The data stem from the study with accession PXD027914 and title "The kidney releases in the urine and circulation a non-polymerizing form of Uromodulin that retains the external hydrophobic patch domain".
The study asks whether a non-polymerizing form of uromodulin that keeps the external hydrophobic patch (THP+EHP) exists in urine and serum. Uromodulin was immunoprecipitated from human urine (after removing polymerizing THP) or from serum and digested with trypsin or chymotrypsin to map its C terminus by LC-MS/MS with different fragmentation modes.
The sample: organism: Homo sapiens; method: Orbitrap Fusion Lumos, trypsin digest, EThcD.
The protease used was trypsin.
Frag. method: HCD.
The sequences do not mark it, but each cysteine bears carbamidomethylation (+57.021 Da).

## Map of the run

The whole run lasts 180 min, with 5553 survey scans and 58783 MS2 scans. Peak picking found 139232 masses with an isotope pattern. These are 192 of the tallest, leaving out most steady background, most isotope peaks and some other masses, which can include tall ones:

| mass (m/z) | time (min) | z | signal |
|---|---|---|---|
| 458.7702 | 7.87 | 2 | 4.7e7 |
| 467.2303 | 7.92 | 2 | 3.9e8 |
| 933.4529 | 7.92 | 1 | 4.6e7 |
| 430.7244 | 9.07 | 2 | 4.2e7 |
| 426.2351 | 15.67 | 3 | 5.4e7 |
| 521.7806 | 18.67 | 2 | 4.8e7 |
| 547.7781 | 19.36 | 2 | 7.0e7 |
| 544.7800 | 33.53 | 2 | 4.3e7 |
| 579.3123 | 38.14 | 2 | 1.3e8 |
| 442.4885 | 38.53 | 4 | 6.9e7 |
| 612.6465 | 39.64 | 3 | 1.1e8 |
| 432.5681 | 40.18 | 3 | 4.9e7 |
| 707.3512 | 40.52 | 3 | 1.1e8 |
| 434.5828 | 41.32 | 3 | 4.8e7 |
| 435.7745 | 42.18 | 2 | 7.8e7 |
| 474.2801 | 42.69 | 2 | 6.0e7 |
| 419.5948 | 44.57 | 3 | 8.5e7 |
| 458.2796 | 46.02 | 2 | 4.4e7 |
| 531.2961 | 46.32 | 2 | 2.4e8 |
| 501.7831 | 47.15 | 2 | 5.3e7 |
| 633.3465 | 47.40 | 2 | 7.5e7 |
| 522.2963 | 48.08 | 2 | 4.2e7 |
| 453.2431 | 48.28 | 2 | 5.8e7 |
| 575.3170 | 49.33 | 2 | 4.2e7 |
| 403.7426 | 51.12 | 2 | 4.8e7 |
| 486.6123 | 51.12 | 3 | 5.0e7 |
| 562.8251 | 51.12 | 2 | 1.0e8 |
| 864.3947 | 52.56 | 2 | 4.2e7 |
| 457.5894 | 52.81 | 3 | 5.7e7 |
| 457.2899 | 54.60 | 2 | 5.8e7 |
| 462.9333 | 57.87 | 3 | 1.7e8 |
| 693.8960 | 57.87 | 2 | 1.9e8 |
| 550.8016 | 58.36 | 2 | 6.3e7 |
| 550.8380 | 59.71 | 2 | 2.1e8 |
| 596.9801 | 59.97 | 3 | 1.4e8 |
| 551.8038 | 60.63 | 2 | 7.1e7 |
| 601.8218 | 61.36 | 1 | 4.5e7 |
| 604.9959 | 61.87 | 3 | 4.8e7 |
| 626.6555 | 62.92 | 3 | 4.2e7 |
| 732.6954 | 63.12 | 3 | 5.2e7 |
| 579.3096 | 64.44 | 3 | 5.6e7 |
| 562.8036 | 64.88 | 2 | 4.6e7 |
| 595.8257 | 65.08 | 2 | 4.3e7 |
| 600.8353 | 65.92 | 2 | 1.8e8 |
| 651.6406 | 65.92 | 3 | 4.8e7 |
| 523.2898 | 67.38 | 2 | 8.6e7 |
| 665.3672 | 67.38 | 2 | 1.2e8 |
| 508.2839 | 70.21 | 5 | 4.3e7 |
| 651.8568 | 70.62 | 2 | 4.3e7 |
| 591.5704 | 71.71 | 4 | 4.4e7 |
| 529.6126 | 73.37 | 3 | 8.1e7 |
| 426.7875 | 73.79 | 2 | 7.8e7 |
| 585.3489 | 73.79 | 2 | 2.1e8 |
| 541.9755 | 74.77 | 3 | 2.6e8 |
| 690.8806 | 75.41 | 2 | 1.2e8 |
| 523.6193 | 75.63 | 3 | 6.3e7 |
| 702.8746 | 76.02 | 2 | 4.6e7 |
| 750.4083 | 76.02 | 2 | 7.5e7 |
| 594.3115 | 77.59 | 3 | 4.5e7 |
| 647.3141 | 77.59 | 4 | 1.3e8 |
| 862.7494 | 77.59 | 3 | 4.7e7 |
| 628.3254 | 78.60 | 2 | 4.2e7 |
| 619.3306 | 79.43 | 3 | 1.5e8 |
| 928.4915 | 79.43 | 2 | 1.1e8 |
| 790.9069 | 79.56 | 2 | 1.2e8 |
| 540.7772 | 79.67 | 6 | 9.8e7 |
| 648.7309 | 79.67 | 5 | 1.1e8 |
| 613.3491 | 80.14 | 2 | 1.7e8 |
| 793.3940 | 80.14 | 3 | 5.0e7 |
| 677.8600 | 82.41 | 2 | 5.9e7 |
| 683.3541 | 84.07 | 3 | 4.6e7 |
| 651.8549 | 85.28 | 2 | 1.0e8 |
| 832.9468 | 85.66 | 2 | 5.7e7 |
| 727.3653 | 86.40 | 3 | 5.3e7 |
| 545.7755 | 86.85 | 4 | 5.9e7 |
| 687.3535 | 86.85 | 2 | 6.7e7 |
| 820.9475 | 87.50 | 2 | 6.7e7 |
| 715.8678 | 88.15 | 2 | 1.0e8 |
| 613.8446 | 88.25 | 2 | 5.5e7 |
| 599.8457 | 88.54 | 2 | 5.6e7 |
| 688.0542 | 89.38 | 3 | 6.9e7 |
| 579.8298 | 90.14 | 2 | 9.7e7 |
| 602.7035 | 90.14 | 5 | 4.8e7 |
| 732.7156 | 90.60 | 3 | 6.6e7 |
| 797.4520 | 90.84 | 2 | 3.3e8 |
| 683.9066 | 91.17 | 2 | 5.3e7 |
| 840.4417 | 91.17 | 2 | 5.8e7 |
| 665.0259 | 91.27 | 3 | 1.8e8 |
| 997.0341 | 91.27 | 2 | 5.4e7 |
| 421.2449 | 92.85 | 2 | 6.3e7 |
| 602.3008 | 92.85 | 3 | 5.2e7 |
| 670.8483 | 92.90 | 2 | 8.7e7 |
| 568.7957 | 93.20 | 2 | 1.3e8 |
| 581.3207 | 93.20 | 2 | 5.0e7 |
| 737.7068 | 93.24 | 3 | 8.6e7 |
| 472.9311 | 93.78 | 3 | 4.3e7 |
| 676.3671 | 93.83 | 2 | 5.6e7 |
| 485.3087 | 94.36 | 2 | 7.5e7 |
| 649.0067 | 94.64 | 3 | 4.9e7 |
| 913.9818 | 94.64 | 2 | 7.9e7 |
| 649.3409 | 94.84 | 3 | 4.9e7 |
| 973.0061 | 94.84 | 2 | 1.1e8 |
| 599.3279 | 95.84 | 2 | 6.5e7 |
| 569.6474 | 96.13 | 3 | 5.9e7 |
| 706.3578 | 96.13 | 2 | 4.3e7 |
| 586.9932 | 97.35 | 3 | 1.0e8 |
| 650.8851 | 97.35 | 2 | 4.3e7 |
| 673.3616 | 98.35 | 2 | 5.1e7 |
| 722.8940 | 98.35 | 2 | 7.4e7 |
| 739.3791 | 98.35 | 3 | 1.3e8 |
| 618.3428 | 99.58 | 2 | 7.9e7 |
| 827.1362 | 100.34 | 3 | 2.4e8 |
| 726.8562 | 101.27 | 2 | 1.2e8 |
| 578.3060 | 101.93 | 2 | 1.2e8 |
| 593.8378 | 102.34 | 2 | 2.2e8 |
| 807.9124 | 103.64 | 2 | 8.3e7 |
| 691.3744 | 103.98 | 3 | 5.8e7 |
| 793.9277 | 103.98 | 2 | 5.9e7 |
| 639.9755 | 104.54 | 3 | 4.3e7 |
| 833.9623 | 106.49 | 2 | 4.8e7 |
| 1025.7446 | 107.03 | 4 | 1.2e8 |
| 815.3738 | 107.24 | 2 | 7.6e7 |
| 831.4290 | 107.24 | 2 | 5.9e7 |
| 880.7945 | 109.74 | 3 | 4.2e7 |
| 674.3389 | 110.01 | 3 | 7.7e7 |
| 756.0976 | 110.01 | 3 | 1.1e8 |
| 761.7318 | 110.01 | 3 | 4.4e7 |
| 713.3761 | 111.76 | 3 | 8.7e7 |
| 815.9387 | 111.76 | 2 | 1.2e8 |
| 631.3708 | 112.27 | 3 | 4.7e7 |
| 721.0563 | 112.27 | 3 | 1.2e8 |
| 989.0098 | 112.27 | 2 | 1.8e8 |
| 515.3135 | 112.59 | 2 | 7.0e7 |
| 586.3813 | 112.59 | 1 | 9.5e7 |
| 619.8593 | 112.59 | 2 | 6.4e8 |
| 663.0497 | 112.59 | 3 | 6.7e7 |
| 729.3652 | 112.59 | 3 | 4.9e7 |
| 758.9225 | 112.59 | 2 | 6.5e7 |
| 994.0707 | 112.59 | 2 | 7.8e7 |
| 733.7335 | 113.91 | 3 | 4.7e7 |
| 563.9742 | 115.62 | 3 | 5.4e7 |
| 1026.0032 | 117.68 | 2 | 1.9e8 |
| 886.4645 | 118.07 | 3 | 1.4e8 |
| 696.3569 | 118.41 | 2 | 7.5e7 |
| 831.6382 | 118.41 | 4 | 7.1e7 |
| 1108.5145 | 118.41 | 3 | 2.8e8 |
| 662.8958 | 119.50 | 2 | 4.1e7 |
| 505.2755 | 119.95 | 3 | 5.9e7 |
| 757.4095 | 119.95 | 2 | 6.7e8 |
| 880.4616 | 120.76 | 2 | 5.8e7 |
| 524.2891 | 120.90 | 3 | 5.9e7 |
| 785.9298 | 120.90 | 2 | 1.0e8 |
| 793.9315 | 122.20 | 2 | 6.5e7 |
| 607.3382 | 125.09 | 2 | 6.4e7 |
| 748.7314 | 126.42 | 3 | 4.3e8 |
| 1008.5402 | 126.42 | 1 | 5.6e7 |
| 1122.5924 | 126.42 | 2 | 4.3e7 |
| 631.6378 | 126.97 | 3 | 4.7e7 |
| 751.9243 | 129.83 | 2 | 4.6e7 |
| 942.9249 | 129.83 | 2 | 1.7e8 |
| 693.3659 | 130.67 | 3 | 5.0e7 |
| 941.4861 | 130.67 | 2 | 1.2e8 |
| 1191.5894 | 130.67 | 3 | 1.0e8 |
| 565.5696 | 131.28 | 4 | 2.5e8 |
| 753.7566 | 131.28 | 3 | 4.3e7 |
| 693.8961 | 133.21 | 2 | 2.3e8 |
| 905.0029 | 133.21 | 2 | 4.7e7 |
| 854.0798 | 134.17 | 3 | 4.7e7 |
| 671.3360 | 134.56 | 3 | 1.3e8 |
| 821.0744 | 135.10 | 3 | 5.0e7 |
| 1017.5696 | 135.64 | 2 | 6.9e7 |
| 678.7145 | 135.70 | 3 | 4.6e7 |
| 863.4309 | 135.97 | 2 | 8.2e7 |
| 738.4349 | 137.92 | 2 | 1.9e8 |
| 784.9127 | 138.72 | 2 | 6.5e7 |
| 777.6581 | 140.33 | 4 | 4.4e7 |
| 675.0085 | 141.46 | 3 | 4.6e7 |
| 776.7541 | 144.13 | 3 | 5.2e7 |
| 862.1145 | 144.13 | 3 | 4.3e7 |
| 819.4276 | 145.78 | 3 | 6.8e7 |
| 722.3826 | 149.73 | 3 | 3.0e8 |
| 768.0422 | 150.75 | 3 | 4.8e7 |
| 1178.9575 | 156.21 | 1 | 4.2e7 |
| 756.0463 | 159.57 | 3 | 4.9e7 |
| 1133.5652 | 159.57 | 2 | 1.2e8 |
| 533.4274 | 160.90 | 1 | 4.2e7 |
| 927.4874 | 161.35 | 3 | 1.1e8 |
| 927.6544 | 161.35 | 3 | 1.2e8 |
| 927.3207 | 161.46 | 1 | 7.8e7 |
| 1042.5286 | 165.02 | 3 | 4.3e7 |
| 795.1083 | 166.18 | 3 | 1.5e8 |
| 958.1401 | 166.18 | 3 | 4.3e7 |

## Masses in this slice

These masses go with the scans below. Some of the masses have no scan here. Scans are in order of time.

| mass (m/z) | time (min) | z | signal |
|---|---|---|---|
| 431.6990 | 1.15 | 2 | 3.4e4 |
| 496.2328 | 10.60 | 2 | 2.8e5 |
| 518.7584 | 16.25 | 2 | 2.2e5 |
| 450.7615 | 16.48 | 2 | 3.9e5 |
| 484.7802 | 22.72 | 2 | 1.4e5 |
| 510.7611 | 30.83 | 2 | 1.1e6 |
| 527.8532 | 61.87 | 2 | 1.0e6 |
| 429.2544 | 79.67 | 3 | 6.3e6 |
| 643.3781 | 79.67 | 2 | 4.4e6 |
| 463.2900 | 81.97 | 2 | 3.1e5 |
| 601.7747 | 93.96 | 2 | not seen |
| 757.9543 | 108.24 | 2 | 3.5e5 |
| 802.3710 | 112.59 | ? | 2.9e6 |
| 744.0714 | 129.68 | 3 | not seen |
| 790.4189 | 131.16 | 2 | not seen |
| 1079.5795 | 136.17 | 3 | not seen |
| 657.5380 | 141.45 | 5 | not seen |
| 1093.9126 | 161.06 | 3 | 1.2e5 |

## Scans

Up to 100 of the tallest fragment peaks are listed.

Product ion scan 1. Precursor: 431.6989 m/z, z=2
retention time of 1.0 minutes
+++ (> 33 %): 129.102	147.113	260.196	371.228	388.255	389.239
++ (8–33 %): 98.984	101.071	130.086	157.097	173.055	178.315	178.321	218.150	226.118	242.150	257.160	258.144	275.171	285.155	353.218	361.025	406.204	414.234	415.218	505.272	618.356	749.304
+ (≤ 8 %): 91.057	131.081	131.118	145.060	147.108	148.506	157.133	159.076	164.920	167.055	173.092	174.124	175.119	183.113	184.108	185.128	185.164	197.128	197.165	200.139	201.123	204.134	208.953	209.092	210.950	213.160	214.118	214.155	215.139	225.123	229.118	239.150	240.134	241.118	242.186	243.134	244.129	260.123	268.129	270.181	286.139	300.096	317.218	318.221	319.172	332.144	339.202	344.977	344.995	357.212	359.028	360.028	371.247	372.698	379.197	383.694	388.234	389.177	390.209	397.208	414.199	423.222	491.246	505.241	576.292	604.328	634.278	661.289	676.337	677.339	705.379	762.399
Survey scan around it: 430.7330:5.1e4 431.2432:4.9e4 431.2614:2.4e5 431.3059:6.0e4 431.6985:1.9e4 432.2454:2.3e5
Likeliest peptide: unknown
Some peaks fit a peptide that may have been co-isolated: TGTLTQDK, charge 2, m/z 432.23; its peaks: 147.113 [y1]; 159.076 [b2]; 260.123 [b3]; 491.246 [y4]; 604.328 [y5]; 705.379 [y6]; 762.399 [y7]

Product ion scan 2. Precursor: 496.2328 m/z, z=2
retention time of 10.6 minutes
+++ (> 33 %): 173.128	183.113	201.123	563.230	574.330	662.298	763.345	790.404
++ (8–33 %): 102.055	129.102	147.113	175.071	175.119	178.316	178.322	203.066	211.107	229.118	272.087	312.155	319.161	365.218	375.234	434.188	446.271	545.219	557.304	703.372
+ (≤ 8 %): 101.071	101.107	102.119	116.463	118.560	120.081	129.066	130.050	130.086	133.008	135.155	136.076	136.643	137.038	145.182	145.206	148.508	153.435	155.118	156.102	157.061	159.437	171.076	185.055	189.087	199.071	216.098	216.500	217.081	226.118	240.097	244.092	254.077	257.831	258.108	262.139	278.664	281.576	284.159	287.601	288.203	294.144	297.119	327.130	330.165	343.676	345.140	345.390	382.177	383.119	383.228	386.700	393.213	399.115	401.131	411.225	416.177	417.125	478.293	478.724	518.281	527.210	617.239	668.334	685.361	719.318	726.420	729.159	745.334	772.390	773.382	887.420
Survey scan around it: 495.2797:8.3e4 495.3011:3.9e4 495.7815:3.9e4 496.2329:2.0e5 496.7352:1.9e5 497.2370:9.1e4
Likeliest peptide: EVTVEDGDK - secure, 99%
What each peak is: 101.107 [imm(K)]; 102.055 [a1]; 129.102 [y1-H2O]; 130.086 [y1-NH3]; 147.113 [y1]; 201.123 [a2]; 211.107 [b2-H2O]; 229.118 [b2]; 262.139 [y2]; 312.155 [b3-H2O]; 319.161 [y3]; 330.165 [b3]; 382.177 [y7(2+)]; 411.225 [b4-H2O]; 416.177 [y4-H2O]; 417.125 [internal-EDGD]; 434.188 [y4]; 545.219 [y5-H2O]; 563.230 [y5]; 662.298 [y6]; 745.334 [y7-H2O]; 763.345 [y7]

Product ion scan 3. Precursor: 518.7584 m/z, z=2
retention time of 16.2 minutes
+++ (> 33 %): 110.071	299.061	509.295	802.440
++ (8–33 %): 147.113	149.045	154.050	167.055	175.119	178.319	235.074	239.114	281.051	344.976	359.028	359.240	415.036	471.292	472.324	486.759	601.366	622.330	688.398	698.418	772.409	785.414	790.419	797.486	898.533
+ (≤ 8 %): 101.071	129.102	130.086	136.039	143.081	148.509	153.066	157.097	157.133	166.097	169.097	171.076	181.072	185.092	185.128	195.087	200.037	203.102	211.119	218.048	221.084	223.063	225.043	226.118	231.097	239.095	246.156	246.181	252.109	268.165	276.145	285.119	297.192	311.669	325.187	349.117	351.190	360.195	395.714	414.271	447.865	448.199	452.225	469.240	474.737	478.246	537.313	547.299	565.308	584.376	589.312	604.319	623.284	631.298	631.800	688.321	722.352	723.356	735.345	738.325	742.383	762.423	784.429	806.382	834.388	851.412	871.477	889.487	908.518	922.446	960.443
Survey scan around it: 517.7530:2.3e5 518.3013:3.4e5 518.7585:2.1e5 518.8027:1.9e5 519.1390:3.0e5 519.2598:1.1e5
Likeliest peptide: SM[Oxidation]NSEIIAR - secure, 99%
What each peak is: 171.076 [b2-CH4SO]; 175.119 [y1]; 235.074 [b2]; 246.156 [y2]; 285.119 [b3-CH4SO]; 349.117 [b3]; 359.240 [y3]; 472.324 [y4]; 486.759 [prec-CH4SO(2+)]; 601.366 [y5]; 688.398 [y6]; 784.429 [y7-H2O]; 785.414 [y7-NH3]; 802.440 [y7]
Looks chimeric with: HTVNIGPAVK, charge 2, m/z 518.30; its peaks: 147.113 [y1]; 239.114 [b2]; 246.181 [y2]; 414.271 [y4]; 452.225 [b4]; 471.292 [y5]; 565.308 [b5]; 584.376 [y6]; 622.330 [b6]; 698.418 [y7]; 790.419 [b8]; 797.486 [y8]; 889.487 [b9]; 898.533 [y9]

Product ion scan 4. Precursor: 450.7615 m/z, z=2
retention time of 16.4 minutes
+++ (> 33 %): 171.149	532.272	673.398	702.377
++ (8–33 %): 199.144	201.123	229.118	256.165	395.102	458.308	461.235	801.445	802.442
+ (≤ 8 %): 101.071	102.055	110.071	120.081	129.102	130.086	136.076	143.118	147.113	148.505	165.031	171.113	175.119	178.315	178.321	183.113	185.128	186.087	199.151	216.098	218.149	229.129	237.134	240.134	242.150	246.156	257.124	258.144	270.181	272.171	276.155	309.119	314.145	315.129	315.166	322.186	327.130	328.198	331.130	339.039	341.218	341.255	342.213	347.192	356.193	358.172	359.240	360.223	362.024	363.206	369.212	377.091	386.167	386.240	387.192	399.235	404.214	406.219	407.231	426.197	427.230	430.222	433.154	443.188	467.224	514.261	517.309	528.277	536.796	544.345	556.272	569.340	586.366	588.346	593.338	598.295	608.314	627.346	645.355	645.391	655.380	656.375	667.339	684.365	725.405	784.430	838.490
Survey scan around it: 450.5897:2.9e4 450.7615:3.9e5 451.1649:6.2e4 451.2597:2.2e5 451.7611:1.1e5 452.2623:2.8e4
Likeliest peptide: VVGIAGGAEK - secure, 99%
What each peak is: 102.055 [imm(E)]; 129.102 [y1-H2O]; 130.086 [y1-NH3]; 143.118 [internal-GI-CO]; 147.113 [y1]; 171.113 [internal-GI]; 171.149 [a2]; 185.128 [internal-IA]; 186.087 [internal-AGG]; 199.144 [b2]; 242.150 [internal-GIA]; 256.165 [b3]; 257.124 [internal-AGGA]; 258.144 [y2-H2O]; 270.181 [internal-VGI]; 276.155 [y2]; 315.129 [internal-GGAE]; 341.218 [internal-VGIA]; 347.192 [y3]; 404.214 [y4]; 461.235 [y5]; 514.261 [y6-H2O]; 532.272 [y6]; 627.346 [y7-H2O]; 645.355 [y7]; 684.365 [y8-H2O]; 702.377 [y8]; 801.445 [y9]
Looks chimeric with: VHQTAAPTAIAAAK, charge 3, m/z 450.59; its peaks: 218.149 [y2]; 237.134 [b2]; 360.223 [y4]; 544.345 [y6]; 608.314 [b6]; 645.391 [y7]

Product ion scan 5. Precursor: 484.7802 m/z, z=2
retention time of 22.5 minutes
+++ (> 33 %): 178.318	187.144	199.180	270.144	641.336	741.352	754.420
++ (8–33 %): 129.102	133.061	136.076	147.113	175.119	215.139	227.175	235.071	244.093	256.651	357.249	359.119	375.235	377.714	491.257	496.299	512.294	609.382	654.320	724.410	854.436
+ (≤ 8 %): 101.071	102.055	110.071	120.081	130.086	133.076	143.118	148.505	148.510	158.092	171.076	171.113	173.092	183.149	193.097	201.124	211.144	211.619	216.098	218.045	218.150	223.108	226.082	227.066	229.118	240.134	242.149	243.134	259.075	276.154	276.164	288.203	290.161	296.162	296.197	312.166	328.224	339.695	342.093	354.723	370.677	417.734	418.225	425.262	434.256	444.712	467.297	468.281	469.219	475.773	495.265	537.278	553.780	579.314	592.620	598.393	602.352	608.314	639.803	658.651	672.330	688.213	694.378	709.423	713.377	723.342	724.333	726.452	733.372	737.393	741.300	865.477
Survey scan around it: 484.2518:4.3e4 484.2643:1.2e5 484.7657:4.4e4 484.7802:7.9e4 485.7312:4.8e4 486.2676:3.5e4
Likeliest peptide: TILEHSLR - secure, 99%
What each peak is: 102.055 [imm(E)]; 110.071 [imm(H)]; 158.092 [y1-NH3]; 175.119 [y1]; 187.144 [a2]; 215.139 [b2]; 256.651 [y4(2+)]; 288.203 [y2]; 312.166 [y5-H2O(2+)]; 328.224 [b3]; 375.235 [y3]; 377.714 [y6(2+)]; 434.256 [y7(2+)]; 475.773 [prec-H2O(2+)]; 495.265 [y4-NH3]; 512.294 [y4]; 641.336 [y5]; 737.393 [y6-NH3]; 754.420 [y6]
Looks chimeric with: DQDLAHLR, charge 2, m/z 484.25; its peaks: 244.093 [b2]; 359.119 [b3]; 425.262 [y3]; 496.299 [y4]; 609.382 [y5]; 724.410 [y6]

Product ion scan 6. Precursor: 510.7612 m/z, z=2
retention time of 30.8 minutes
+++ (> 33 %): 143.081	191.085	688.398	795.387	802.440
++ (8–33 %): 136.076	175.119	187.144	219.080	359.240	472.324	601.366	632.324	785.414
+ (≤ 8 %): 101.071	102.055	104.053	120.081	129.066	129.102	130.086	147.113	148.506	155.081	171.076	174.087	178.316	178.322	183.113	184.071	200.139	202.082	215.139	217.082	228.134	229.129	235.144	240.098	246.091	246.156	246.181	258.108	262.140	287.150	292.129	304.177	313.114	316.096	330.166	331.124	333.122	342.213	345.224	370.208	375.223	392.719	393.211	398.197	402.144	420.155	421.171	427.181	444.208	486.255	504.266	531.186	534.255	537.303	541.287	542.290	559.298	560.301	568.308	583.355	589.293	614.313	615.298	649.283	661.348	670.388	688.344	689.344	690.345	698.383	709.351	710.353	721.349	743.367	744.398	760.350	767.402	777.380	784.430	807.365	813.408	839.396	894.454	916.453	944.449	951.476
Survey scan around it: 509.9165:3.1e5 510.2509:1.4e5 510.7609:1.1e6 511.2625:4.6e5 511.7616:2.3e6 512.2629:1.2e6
Against scan 3, this peptide measures about 15.99 Da lighter. Shared peaks include scan 3's y1, y2, y3, y4, y5, y6 and y7. Shifted by that mass: scan 3's b2 to 219.080, b3 to 333.122.
Likeliest peptide: SMNSEIIAR - secure, 99%
What each peak is: 102.055 [imm(E)]; 104.053 [imm(M)]; 174.087 [internal-NS-CO]; 175.119 [y1]; 184.071 [internal-NS-H2O]; 191.085 [a2]; 202.082 [internal-NS]; 217.082 [internal-SE]; 219.080 [b2]; 229.129 [y2-NH3]; 246.091 [internal-MN]; 246.156 [y2]; 313.114 [internal-NSE-H2O]; 316.096 [b3-NH3]; 330.166 [internal-SEI]; 331.124 [internal-NSE]; 333.122 [b3]; 342.213 [y3-NH3]; 359.240 [y3]; 392.719 [y7-H2O(2+)]; 393.211 [y7-NH3(2+)]; 402.144 [b4-H2O]; 420.155 [b4]; 444.208 [internal-NSEI]; 472.324 [y4]; 531.186 [b5-H2O]; 583.355 [y5-H2O]; 601.366 [y5]; 670.388 [y6-H2O]; 688.398 [y6]; 784.430 [y7-H2O]; 785.414 [y7-NH3]; 802.440 [y7]; 916.453 [y8-NH3]
Looks chimeric with: FRPGTEEGDYQVK, charge 3, m/z 509.25; its peaks: 147.113 [y1]; 246.181 [y2]; 304.177 [b2]; 537.303 [y4]; 559.298 [b5]; 688.344 [b6]; 709.351 [y6]

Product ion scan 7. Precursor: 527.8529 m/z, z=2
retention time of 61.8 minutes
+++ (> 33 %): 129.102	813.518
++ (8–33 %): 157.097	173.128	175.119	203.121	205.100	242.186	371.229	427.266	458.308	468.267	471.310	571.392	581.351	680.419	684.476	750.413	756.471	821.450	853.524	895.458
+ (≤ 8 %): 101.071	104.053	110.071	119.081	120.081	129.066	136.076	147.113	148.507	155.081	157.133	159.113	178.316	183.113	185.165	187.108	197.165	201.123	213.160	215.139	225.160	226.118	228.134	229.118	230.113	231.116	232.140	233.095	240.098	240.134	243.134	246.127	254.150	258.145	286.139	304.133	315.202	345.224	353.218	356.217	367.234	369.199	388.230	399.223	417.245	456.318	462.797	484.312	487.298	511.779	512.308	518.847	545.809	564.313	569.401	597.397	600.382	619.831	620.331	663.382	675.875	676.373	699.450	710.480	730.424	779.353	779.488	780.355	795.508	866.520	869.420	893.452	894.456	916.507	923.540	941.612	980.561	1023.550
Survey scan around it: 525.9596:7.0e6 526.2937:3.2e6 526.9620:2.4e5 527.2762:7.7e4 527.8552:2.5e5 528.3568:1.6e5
Likeliest peptide: IKELILLGR - secure, 99%
What each peak is: 175.119 [y1]; 225.160 [b2-NH3]; 232.140 [y2]; 242.186 [b2]; 345.224 [y3]; 353.218 [b3-H2O]; 356.217 [internal-ELI]; 371.229 [b3]; 456.318 [a4]; 458.308 [y4]; 462.797 [y8-NH3(2+)]; 471.310 [y8(2+)]; 484.312 [b4]; 518.847 [prec-H2O(2+)]; 569.401 [a5]; 571.392 [y5]; 597.397 [b5]; 684.476 [y6]; 710.480 [b6]; 795.508 [y7-H2O]; 813.518 [y7]; 941.612 [y8]

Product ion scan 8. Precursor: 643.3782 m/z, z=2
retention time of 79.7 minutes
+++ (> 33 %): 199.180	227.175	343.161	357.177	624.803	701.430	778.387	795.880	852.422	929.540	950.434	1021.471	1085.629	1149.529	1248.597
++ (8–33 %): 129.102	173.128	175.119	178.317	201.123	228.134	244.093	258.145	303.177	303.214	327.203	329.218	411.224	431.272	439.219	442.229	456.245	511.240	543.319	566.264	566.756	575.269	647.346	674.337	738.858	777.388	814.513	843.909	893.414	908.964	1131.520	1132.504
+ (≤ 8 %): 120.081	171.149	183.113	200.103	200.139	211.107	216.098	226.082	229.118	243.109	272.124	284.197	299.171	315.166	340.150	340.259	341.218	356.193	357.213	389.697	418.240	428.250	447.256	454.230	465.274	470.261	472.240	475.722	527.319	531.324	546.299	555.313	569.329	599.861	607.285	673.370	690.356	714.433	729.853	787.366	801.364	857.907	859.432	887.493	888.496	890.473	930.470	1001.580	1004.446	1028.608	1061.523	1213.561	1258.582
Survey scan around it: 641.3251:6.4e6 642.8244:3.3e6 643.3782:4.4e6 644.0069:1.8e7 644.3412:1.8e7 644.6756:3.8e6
Likeliest peptide: SLGVDLGIIDKR - secure, 99%
What each peak is: 173.128 [a2]; 175.119 [y1]; 183.113 [b2-H2O]; 201.123 [b2]; 258.145 [b3]; 303.214 [y2]; 329.218 [a4]; 357.213 [b4]; 418.240 [y3]; 454.230 [b5-H2O]; 465.274 [y8(2+)]; 472.240 [b5]; 531.324 [y4]; 543.319 [y10(2+)]; 599.861 [y11(2+)]; 701.430 [y6]; 814.513 [y7]; 929.540 [y8]; 1028.608 [y9]; 1085.629 [y10]
Looks chimeric with: ILLNEVVQAGDMTDKQR, charge 3, m/z 644.01; its peaks: 227.175 [b2]; 303.177 [y2]; 340.259 [b3]; 431.272 [y3]; 546.299 [y4]; 647.346 [y5]; 778.387 [y6]; 893.414 [y7]; 950.434 [y8]; 1021.471 [y9]; 1149.529 [y10]; 1248.597 [y11]

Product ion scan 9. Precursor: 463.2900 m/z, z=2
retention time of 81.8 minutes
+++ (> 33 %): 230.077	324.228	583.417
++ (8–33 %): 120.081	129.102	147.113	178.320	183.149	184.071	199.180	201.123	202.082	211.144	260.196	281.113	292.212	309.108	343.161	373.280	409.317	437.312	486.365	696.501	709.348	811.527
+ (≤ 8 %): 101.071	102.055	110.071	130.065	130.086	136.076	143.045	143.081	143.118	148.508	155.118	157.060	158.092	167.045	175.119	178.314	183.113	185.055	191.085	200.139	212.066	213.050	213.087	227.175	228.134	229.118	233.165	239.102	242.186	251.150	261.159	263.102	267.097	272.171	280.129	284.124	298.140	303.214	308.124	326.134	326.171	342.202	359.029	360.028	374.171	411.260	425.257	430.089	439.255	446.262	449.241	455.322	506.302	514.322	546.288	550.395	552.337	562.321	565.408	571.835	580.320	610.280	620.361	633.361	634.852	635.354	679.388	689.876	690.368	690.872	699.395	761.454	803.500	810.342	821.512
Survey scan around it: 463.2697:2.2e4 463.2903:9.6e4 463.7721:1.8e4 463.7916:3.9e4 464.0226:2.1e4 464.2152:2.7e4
Likeliest peptide: NDLPLLLK - uncertain, 50% / NDLPLLIK - uncertain, 50%
The sequence fits with Ile and with Leu.
What each peak is, assuming the first: 129.102 [y1-H2O]; 130.086 [y1-NH3]; 147.113 [y1]; 183.149 [internal-LP-CO]; 199.180 [internal-LL-CO]; 201.123 [internal-DL-CO]; 202.082 [a2]; 211.144 [internal-LP]; 212.066 [b2-H2O]; 213.050 [b2-NH3]; 227.175 [internal-LL]; 229.118 [internal-DL]; 230.077 [b2]; 242.186 [y2-H2O]; 260.196 [y2]; 292.212 [y5(2+)]; 324.228 [internal-LPL]; 326.134 [b3-NH3]; 326.171 [internal-DLP]; 343.161 [b3]; 373.280 [y3]; 437.312 [internal-LPLL]; 439.255 [internal-DLPL]; 486.365 [y4]; 583.417 [y5]; 696.501 [y6]; 761.454 [b7-H2O]; 811.527 [y7]

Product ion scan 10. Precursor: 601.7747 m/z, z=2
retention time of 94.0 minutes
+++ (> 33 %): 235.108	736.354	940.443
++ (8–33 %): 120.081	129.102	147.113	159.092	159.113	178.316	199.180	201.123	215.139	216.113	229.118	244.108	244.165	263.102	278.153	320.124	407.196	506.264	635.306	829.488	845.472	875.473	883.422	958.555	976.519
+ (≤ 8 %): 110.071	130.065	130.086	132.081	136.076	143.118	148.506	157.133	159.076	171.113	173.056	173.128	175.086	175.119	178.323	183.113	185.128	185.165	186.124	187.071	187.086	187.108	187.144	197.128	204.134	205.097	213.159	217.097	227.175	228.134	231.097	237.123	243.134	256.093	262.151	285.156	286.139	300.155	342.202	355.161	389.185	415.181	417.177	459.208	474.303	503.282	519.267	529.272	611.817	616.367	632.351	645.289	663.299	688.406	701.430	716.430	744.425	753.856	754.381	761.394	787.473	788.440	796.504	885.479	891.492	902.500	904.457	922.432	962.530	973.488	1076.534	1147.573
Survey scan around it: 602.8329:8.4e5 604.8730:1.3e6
Likeliest peptide: DFGFTEVEMK - secure, 99%
What each peak is: 120.081 [imm(F)]; 129.102 [y1-H2O]; 130.086 [y1-NH3]; 147.113 [y1]; 201.123 [internal-EV-CO]; 205.097 [internal-FG]; 229.118 [internal-EV]; 231.097 [internal-TE]; 235.108 [a2]; 263.102 [b2]; 278.153 [y2]; 320.124 [b3]; 389.185 [y3-H2O]; 407.196 [y3]; 459.208 [internal-TEVE]; 506.264 [y4]; 635.306 [y5]; 736.354 [y6]; 883.422 [y7]; 922.432 [y8-H2O]; 940.443 [y8]

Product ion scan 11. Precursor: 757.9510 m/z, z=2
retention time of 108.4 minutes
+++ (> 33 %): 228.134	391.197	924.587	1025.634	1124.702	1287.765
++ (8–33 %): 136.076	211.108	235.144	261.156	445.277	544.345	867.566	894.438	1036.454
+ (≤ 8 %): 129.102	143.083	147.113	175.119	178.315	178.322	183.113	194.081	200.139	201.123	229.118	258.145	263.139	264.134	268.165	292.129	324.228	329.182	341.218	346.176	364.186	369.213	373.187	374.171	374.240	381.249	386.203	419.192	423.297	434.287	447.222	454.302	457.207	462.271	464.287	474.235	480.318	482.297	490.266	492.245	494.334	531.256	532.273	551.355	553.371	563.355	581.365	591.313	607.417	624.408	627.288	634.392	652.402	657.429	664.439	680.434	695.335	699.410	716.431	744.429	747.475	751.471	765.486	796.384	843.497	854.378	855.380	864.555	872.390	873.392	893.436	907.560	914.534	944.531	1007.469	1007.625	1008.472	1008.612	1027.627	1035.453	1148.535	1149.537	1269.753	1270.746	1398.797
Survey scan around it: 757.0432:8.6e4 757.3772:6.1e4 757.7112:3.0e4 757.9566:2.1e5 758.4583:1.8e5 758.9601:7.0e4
Likeliest peptide: VQYVTGPLIVALNK - secure, 99%
What each peak is: 129.102 [y1-H2O]; 136.076 [imm(Y)]; 147.113 [y1]; 183.113 [internal-VT-H2O]; 200.139 [a2]; 201.123 [internal-VT]; 211.108 [b2-NH3]; 228.134 [b2]; 235.144 [internal-YV-CO]; 258.145 [internal-VTG]; 261.156 [y2]; 263.139 [internal-YV]; 264.134 [internal-QY-CO]; 268.165 [internal-GPL]; 292.129 [internal-QY]; 324.228 [internal-PLI]; 346.176 [internal-YVT-H2O]; 364.186 [internal-YVT]; 369.213 [internal-TGPL]; 373.187 [b3-H2O]; 374.171 [b3-NH3]; 374.240 [y3]; 381.249 [internal-GPLI]; 391.197 [b3]; 423.297 [internal-PLIV]; 434.287 [y8(2+)]; 445.277 [y4]; 462.271 [a4]; 490.266 [b4]; 492.245 [internal-QYVT]; 494.334 [internal-PLIVA]; 544.345 [y5]; 591.313 [b5]; 607.417 [internal-PLIVAL]; 657.429 [y6]; 699.410 [y13-H2O(2+)]; 867.566 [y8]; 907.560 [y9-NH3]; 924.587 [y9]; 1007.625 [y10-H2O]; 1008.612 [y10-NH3]; 1025.634 [y10]; 1124.702 [y11]; 1269.753 [y12-H2O]; 1270.746 [y12-NH3]; 1287.765 [y12]; 1398.797 [y13-NH3]

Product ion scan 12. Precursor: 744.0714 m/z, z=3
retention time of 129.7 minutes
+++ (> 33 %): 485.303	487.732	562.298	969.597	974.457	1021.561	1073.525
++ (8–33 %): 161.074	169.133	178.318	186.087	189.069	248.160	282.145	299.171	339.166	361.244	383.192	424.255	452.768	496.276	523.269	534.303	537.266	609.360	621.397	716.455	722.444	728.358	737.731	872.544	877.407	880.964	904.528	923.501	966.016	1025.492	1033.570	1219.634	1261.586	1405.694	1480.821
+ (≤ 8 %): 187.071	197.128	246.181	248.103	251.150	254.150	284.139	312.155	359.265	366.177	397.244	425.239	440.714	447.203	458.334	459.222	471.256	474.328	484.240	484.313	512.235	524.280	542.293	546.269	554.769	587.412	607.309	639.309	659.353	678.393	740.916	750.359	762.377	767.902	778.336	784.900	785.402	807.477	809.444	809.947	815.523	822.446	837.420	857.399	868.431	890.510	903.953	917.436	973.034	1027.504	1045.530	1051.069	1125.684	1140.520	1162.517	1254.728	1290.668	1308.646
Likeliest peptide: QGLGIGGLKDAGEEPWYVLVK via the M+1 peak - secure, 99%
What each peak is: 186.087 [b2]; 246.181 [y2]; 282.145 [b3-NH3]; 299.171 [b3]; 339.166 [b4-NH3]; 359.265 [y3]; 452.768 [y7(2+)]; 458.334 [y4]; 621.397 [y5]; 678.393 [b8-H2O]; 737.731 [prec-H2O(3+)]; 807.477 [y6]; 880.964 [y16(2+)]; 904.528 [y7]; 966.016 [y18(2+)]; 1033.570 [y8]; 1051.069 [y20(2+)]; 1219.634 [y10]; 1290.668 [y11]; 1308.646 [b14-NH3]; 1405.694 [y12]

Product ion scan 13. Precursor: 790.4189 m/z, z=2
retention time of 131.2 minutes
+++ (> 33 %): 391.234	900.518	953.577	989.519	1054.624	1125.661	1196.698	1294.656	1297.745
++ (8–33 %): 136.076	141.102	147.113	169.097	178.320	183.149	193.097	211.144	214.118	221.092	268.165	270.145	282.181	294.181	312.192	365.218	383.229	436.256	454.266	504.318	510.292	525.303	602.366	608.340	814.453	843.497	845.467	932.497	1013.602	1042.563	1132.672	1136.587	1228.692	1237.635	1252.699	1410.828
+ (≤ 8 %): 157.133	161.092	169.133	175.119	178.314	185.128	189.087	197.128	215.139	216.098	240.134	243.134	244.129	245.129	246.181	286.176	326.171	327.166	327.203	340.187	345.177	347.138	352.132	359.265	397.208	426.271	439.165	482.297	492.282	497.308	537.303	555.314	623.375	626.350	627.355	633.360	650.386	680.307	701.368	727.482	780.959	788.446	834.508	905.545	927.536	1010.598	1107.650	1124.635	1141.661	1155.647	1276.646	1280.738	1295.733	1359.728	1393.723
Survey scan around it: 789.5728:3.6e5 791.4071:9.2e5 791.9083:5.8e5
Likeliest peptide: GYMSQLGPIEIPFK - probable, 90%
What each peak is: 136.076 [imm(Y)]; 147.113 [y1]; 193.097 [a2]; 221.092 [b2]; 268.165 [internal-LGP]; 294.181 [y2]; 340.187 [internal-PIE]; 347.138 [internal-MSQ]; 352.132 [b3]; 391.234 [y3]; 397.208 [internal-GPIE]; 439.165 [b4]; 504.318 [y4]; 633.360 [y5]; 680.307 [b6]; 843.497 [y7]; 900.518 [y8]; 1013.602 [y9]; 1124.635 [y10-NH3]; 1141.661 [y10]; 1228.692 [y11]; 1359.728 [y12]

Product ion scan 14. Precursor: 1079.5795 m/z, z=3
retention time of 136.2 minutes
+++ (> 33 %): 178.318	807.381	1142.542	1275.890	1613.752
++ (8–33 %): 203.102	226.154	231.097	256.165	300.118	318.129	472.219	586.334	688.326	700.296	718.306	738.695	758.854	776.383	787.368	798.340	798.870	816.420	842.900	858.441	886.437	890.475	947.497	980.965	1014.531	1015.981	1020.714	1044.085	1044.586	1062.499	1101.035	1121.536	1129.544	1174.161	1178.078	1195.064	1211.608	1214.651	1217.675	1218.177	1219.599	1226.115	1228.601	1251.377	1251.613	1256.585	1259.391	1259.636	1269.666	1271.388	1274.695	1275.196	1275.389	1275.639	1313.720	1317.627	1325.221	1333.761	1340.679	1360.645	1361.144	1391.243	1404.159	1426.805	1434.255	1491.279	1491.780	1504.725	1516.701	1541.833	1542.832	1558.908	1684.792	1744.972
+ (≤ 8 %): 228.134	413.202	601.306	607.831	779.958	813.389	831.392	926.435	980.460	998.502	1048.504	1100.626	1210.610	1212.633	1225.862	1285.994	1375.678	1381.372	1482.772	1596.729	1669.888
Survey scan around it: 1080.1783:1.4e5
Likeliest peptide: AALNSMTNSFITQLGEPKPTVLSLHPGWVK - probable, 90%
What each peak is: 256.165 [b3]; 586.334 [y5]; 779.958 [y14(2+)]; 1044.085 [y19(2+)]; 1044.586 [y19(2+)+i]; 1100.626 [y20(2+)]; 1174.161 [y21(2+)]; 1217.675 [y22(2+)]; 1218.177 [y22(2+)+i]; 1251.613 [b12]; 1274.695 [y23(2+)]; 1275.196 [y23(2+)+i]; 1325.221 [y24(2+)]; 1333.761 [y12]; 1434.255 [y26(2+)]; 1482.772 [y27-NH3(2+)]; 1491.279 [y27(2+)]; 1491.780 [y27(2+)+i]; 1558.908 [y14]; 1744.972 [y16]
Looks chimeric with: TESLSSMLMGGIAFQAPPYNPNDKPAEESR, charge 3, m/z 1079.85; its peaks: 231.097 [b2]; 318.129 [b3]; 688.326 [y6]; 816.420 [y7]; 1142.542 [y10]; 1256.585 [y11]; 1516.701 [y13]; 1613.752 [y14]; 1684.792 [y15]

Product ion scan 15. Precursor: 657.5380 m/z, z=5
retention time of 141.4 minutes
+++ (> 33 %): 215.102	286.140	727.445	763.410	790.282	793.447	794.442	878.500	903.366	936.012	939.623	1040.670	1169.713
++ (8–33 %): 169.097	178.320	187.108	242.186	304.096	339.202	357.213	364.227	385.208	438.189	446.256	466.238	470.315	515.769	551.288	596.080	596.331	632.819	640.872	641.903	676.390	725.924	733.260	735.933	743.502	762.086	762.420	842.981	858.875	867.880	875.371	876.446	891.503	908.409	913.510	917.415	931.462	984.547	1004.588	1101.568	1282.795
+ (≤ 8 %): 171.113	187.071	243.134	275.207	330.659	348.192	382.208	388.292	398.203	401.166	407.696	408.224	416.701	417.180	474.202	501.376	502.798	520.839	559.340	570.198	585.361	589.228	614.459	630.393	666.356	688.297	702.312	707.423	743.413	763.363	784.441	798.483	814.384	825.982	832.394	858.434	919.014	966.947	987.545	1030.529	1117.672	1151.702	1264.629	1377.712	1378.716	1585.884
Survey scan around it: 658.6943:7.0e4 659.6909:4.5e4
Likeliest peptide: GDMEHYGIPGGPVHDATVVAYLLKPSLFSGR - secure, 99%
What each peak is: 304.096 [b3]; 348.192 [internal-AYL]; 382.208 [y7(2+)]; 408.224 [internal-PGGPV]; 446.256 [y8(2+)]; 466.238 [y4]; 502.798 [y9(2+)]; 559.340 [y10(2+)]; 570.198 [b5]; 640.872 [y11(2+)]; 666.356 [y6]; 676.390 [y12(2+)]; 725.924 [y13(2+)]; 733.260 [b6]; 762.086 [y22(3+)]; 762.420 [y22(3+)+i]; 763.410 [y7]; 790.282 [b7]; 794.442 [y23(3+)]; 825.982 [y15(2+)]; 858.875 [b17-H2O(2+)]; 867.880 [b17(2+)]; 875.371 [a8]; 891.503 [y8]; 903.366 [b8]; 908.409 [b18-H2O(2+)]; 917.415 [b18(2+)]; 919.014 [y17(2+)]; 966.947 [b19(2+)]; 987.545 [y18(2+)]; 1004.588 [y9]; 1117.672 [y10]

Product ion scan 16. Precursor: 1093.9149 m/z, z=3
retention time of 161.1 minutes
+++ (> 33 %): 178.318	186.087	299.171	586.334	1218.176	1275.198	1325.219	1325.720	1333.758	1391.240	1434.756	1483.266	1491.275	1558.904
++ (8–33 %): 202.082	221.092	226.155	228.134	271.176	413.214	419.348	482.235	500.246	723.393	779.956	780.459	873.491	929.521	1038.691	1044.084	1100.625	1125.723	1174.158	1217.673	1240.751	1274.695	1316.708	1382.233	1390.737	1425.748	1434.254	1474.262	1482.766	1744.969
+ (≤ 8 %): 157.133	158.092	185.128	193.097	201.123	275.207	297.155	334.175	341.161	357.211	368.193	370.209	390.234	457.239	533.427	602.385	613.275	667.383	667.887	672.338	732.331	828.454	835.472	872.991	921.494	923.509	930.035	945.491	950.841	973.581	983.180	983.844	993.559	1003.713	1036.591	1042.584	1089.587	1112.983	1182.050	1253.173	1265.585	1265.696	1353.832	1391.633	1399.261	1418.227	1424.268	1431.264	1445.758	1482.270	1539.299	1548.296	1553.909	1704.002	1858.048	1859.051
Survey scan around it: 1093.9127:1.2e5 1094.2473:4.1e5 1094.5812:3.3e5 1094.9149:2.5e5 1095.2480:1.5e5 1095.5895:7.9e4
Against scan 14, the neutral mass is about 43.01 Da heavier. Shared peaks include that scan's y19(2+), y20(2+), y21(2+), y22(2+), y23(2+), y24(2+), y26(2+) and y27(2+). Shifted by that mass: that scan's b3 to 299.171.
Likeliest peptide: [Carbamyl]-AALNSMTNSFITQLGEPKPTVLSLHPGWVK - probable, 85%
What each peak is: 157.133 [internal-AL-CO]; 158.092 [a2]; 185.128 [internal-AL]; 186.087 [b2]; 201.123 [internal-TV]; 202.082 [internal-NS]; 226.155 [internal-PK]; 228.134 [internal-LN]; 271.176 [a3]; 299.171 [b3]; 341.161 [internal-PGW]; 413.214 [b4]; 482.235 [b5-H2O]; 500.246 [b5]; 586.334 [y5]; 613.275 [b6-H2O]; 667.383 [y12(2+)]; 667.887 [y12(2+)+i]; 723.393 [y6]; 732.331 [b7]; 779.956 [y14(2+)]; 780.459 [y14(2+)+i]; 835.472 [y15-H2O(2+)]; 872.991 [y16(2+)]; 923.509 [y8]; 929.521 [y17(2+)]; 993.559 [y18(2+)]; 1036.591 [y9]; 1044.084 [y19(2+)]; 1100.625 [y20(2+)]; 1174.158 [y21(2+)]; 1217.673 [y22(2+)]; 1218.176 [y22(2+)+i]; 1265.696 [y23-H2O(2+)]; 1274.695 [y23(2+)]; 1275.198 [y23(2+)+i]; 1316.708 [y24-NH3(2+)]; 1325.219 [y24(2+)]; 1325.720 [y24(2+)+i]; 1333.758 [y12]; 1382.233 [y25-NH3(2+)]; 1390.737 [y25(2+)]; 1391.240 [y25(2+)+i]; 1425.748 [y26-NH3(2+)]; 1434.254 [y26(2+)]; 1434.756 [y26(2+)+i]; 1482.270 [y27-H2O(2+)]; 1482.766 [y27-NH3(2+)]; 1483.266 [y27-NH3(2+)+i]; 1491.275 [y27(2+)]; 1539.299 [y28-NH3(2+)]; 1558.904 [y14]; 1744.969 [y16]; 1858.048 [y17]; 1859.051 [y17+i]

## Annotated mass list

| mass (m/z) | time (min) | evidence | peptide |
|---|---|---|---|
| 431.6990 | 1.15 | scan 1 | not assigned |
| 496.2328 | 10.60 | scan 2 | EVTVEDGDK |
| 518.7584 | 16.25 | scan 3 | SM[Oxidation]NSEIIAR |
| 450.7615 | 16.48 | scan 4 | VVGIAGGAEK |
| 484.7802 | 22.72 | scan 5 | TILEHSLR |
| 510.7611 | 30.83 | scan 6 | SMNSEIIAR |
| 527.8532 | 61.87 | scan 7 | IKELILLGR |
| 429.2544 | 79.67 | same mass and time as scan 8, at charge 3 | SLGVDLGIIDKR |
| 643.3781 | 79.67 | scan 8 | SLGVDLGIIDKR |
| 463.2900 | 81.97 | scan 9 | NDLPLLLK (I or L uncertain) |
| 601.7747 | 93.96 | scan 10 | DFGFTEVEMK |
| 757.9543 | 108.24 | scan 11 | VQYVTGPLIVALNK |
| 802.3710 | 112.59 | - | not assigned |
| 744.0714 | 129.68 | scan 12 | QGLGIGGLKDAGEEPWYVLVK via the M+1 peak |
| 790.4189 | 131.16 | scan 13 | GYMSQLGPIEIPFK |
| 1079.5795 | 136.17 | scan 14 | AALNSMTNSFITQLGEPKPTVLSLHPGWVK |
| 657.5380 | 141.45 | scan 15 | GDMEHYGIPGGPVHDATVVAYLLKPSLFSGR |
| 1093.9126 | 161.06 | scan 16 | [Carbamyl]-AALNSMTNSFITQLGEPKPTVLSLHPGWVK |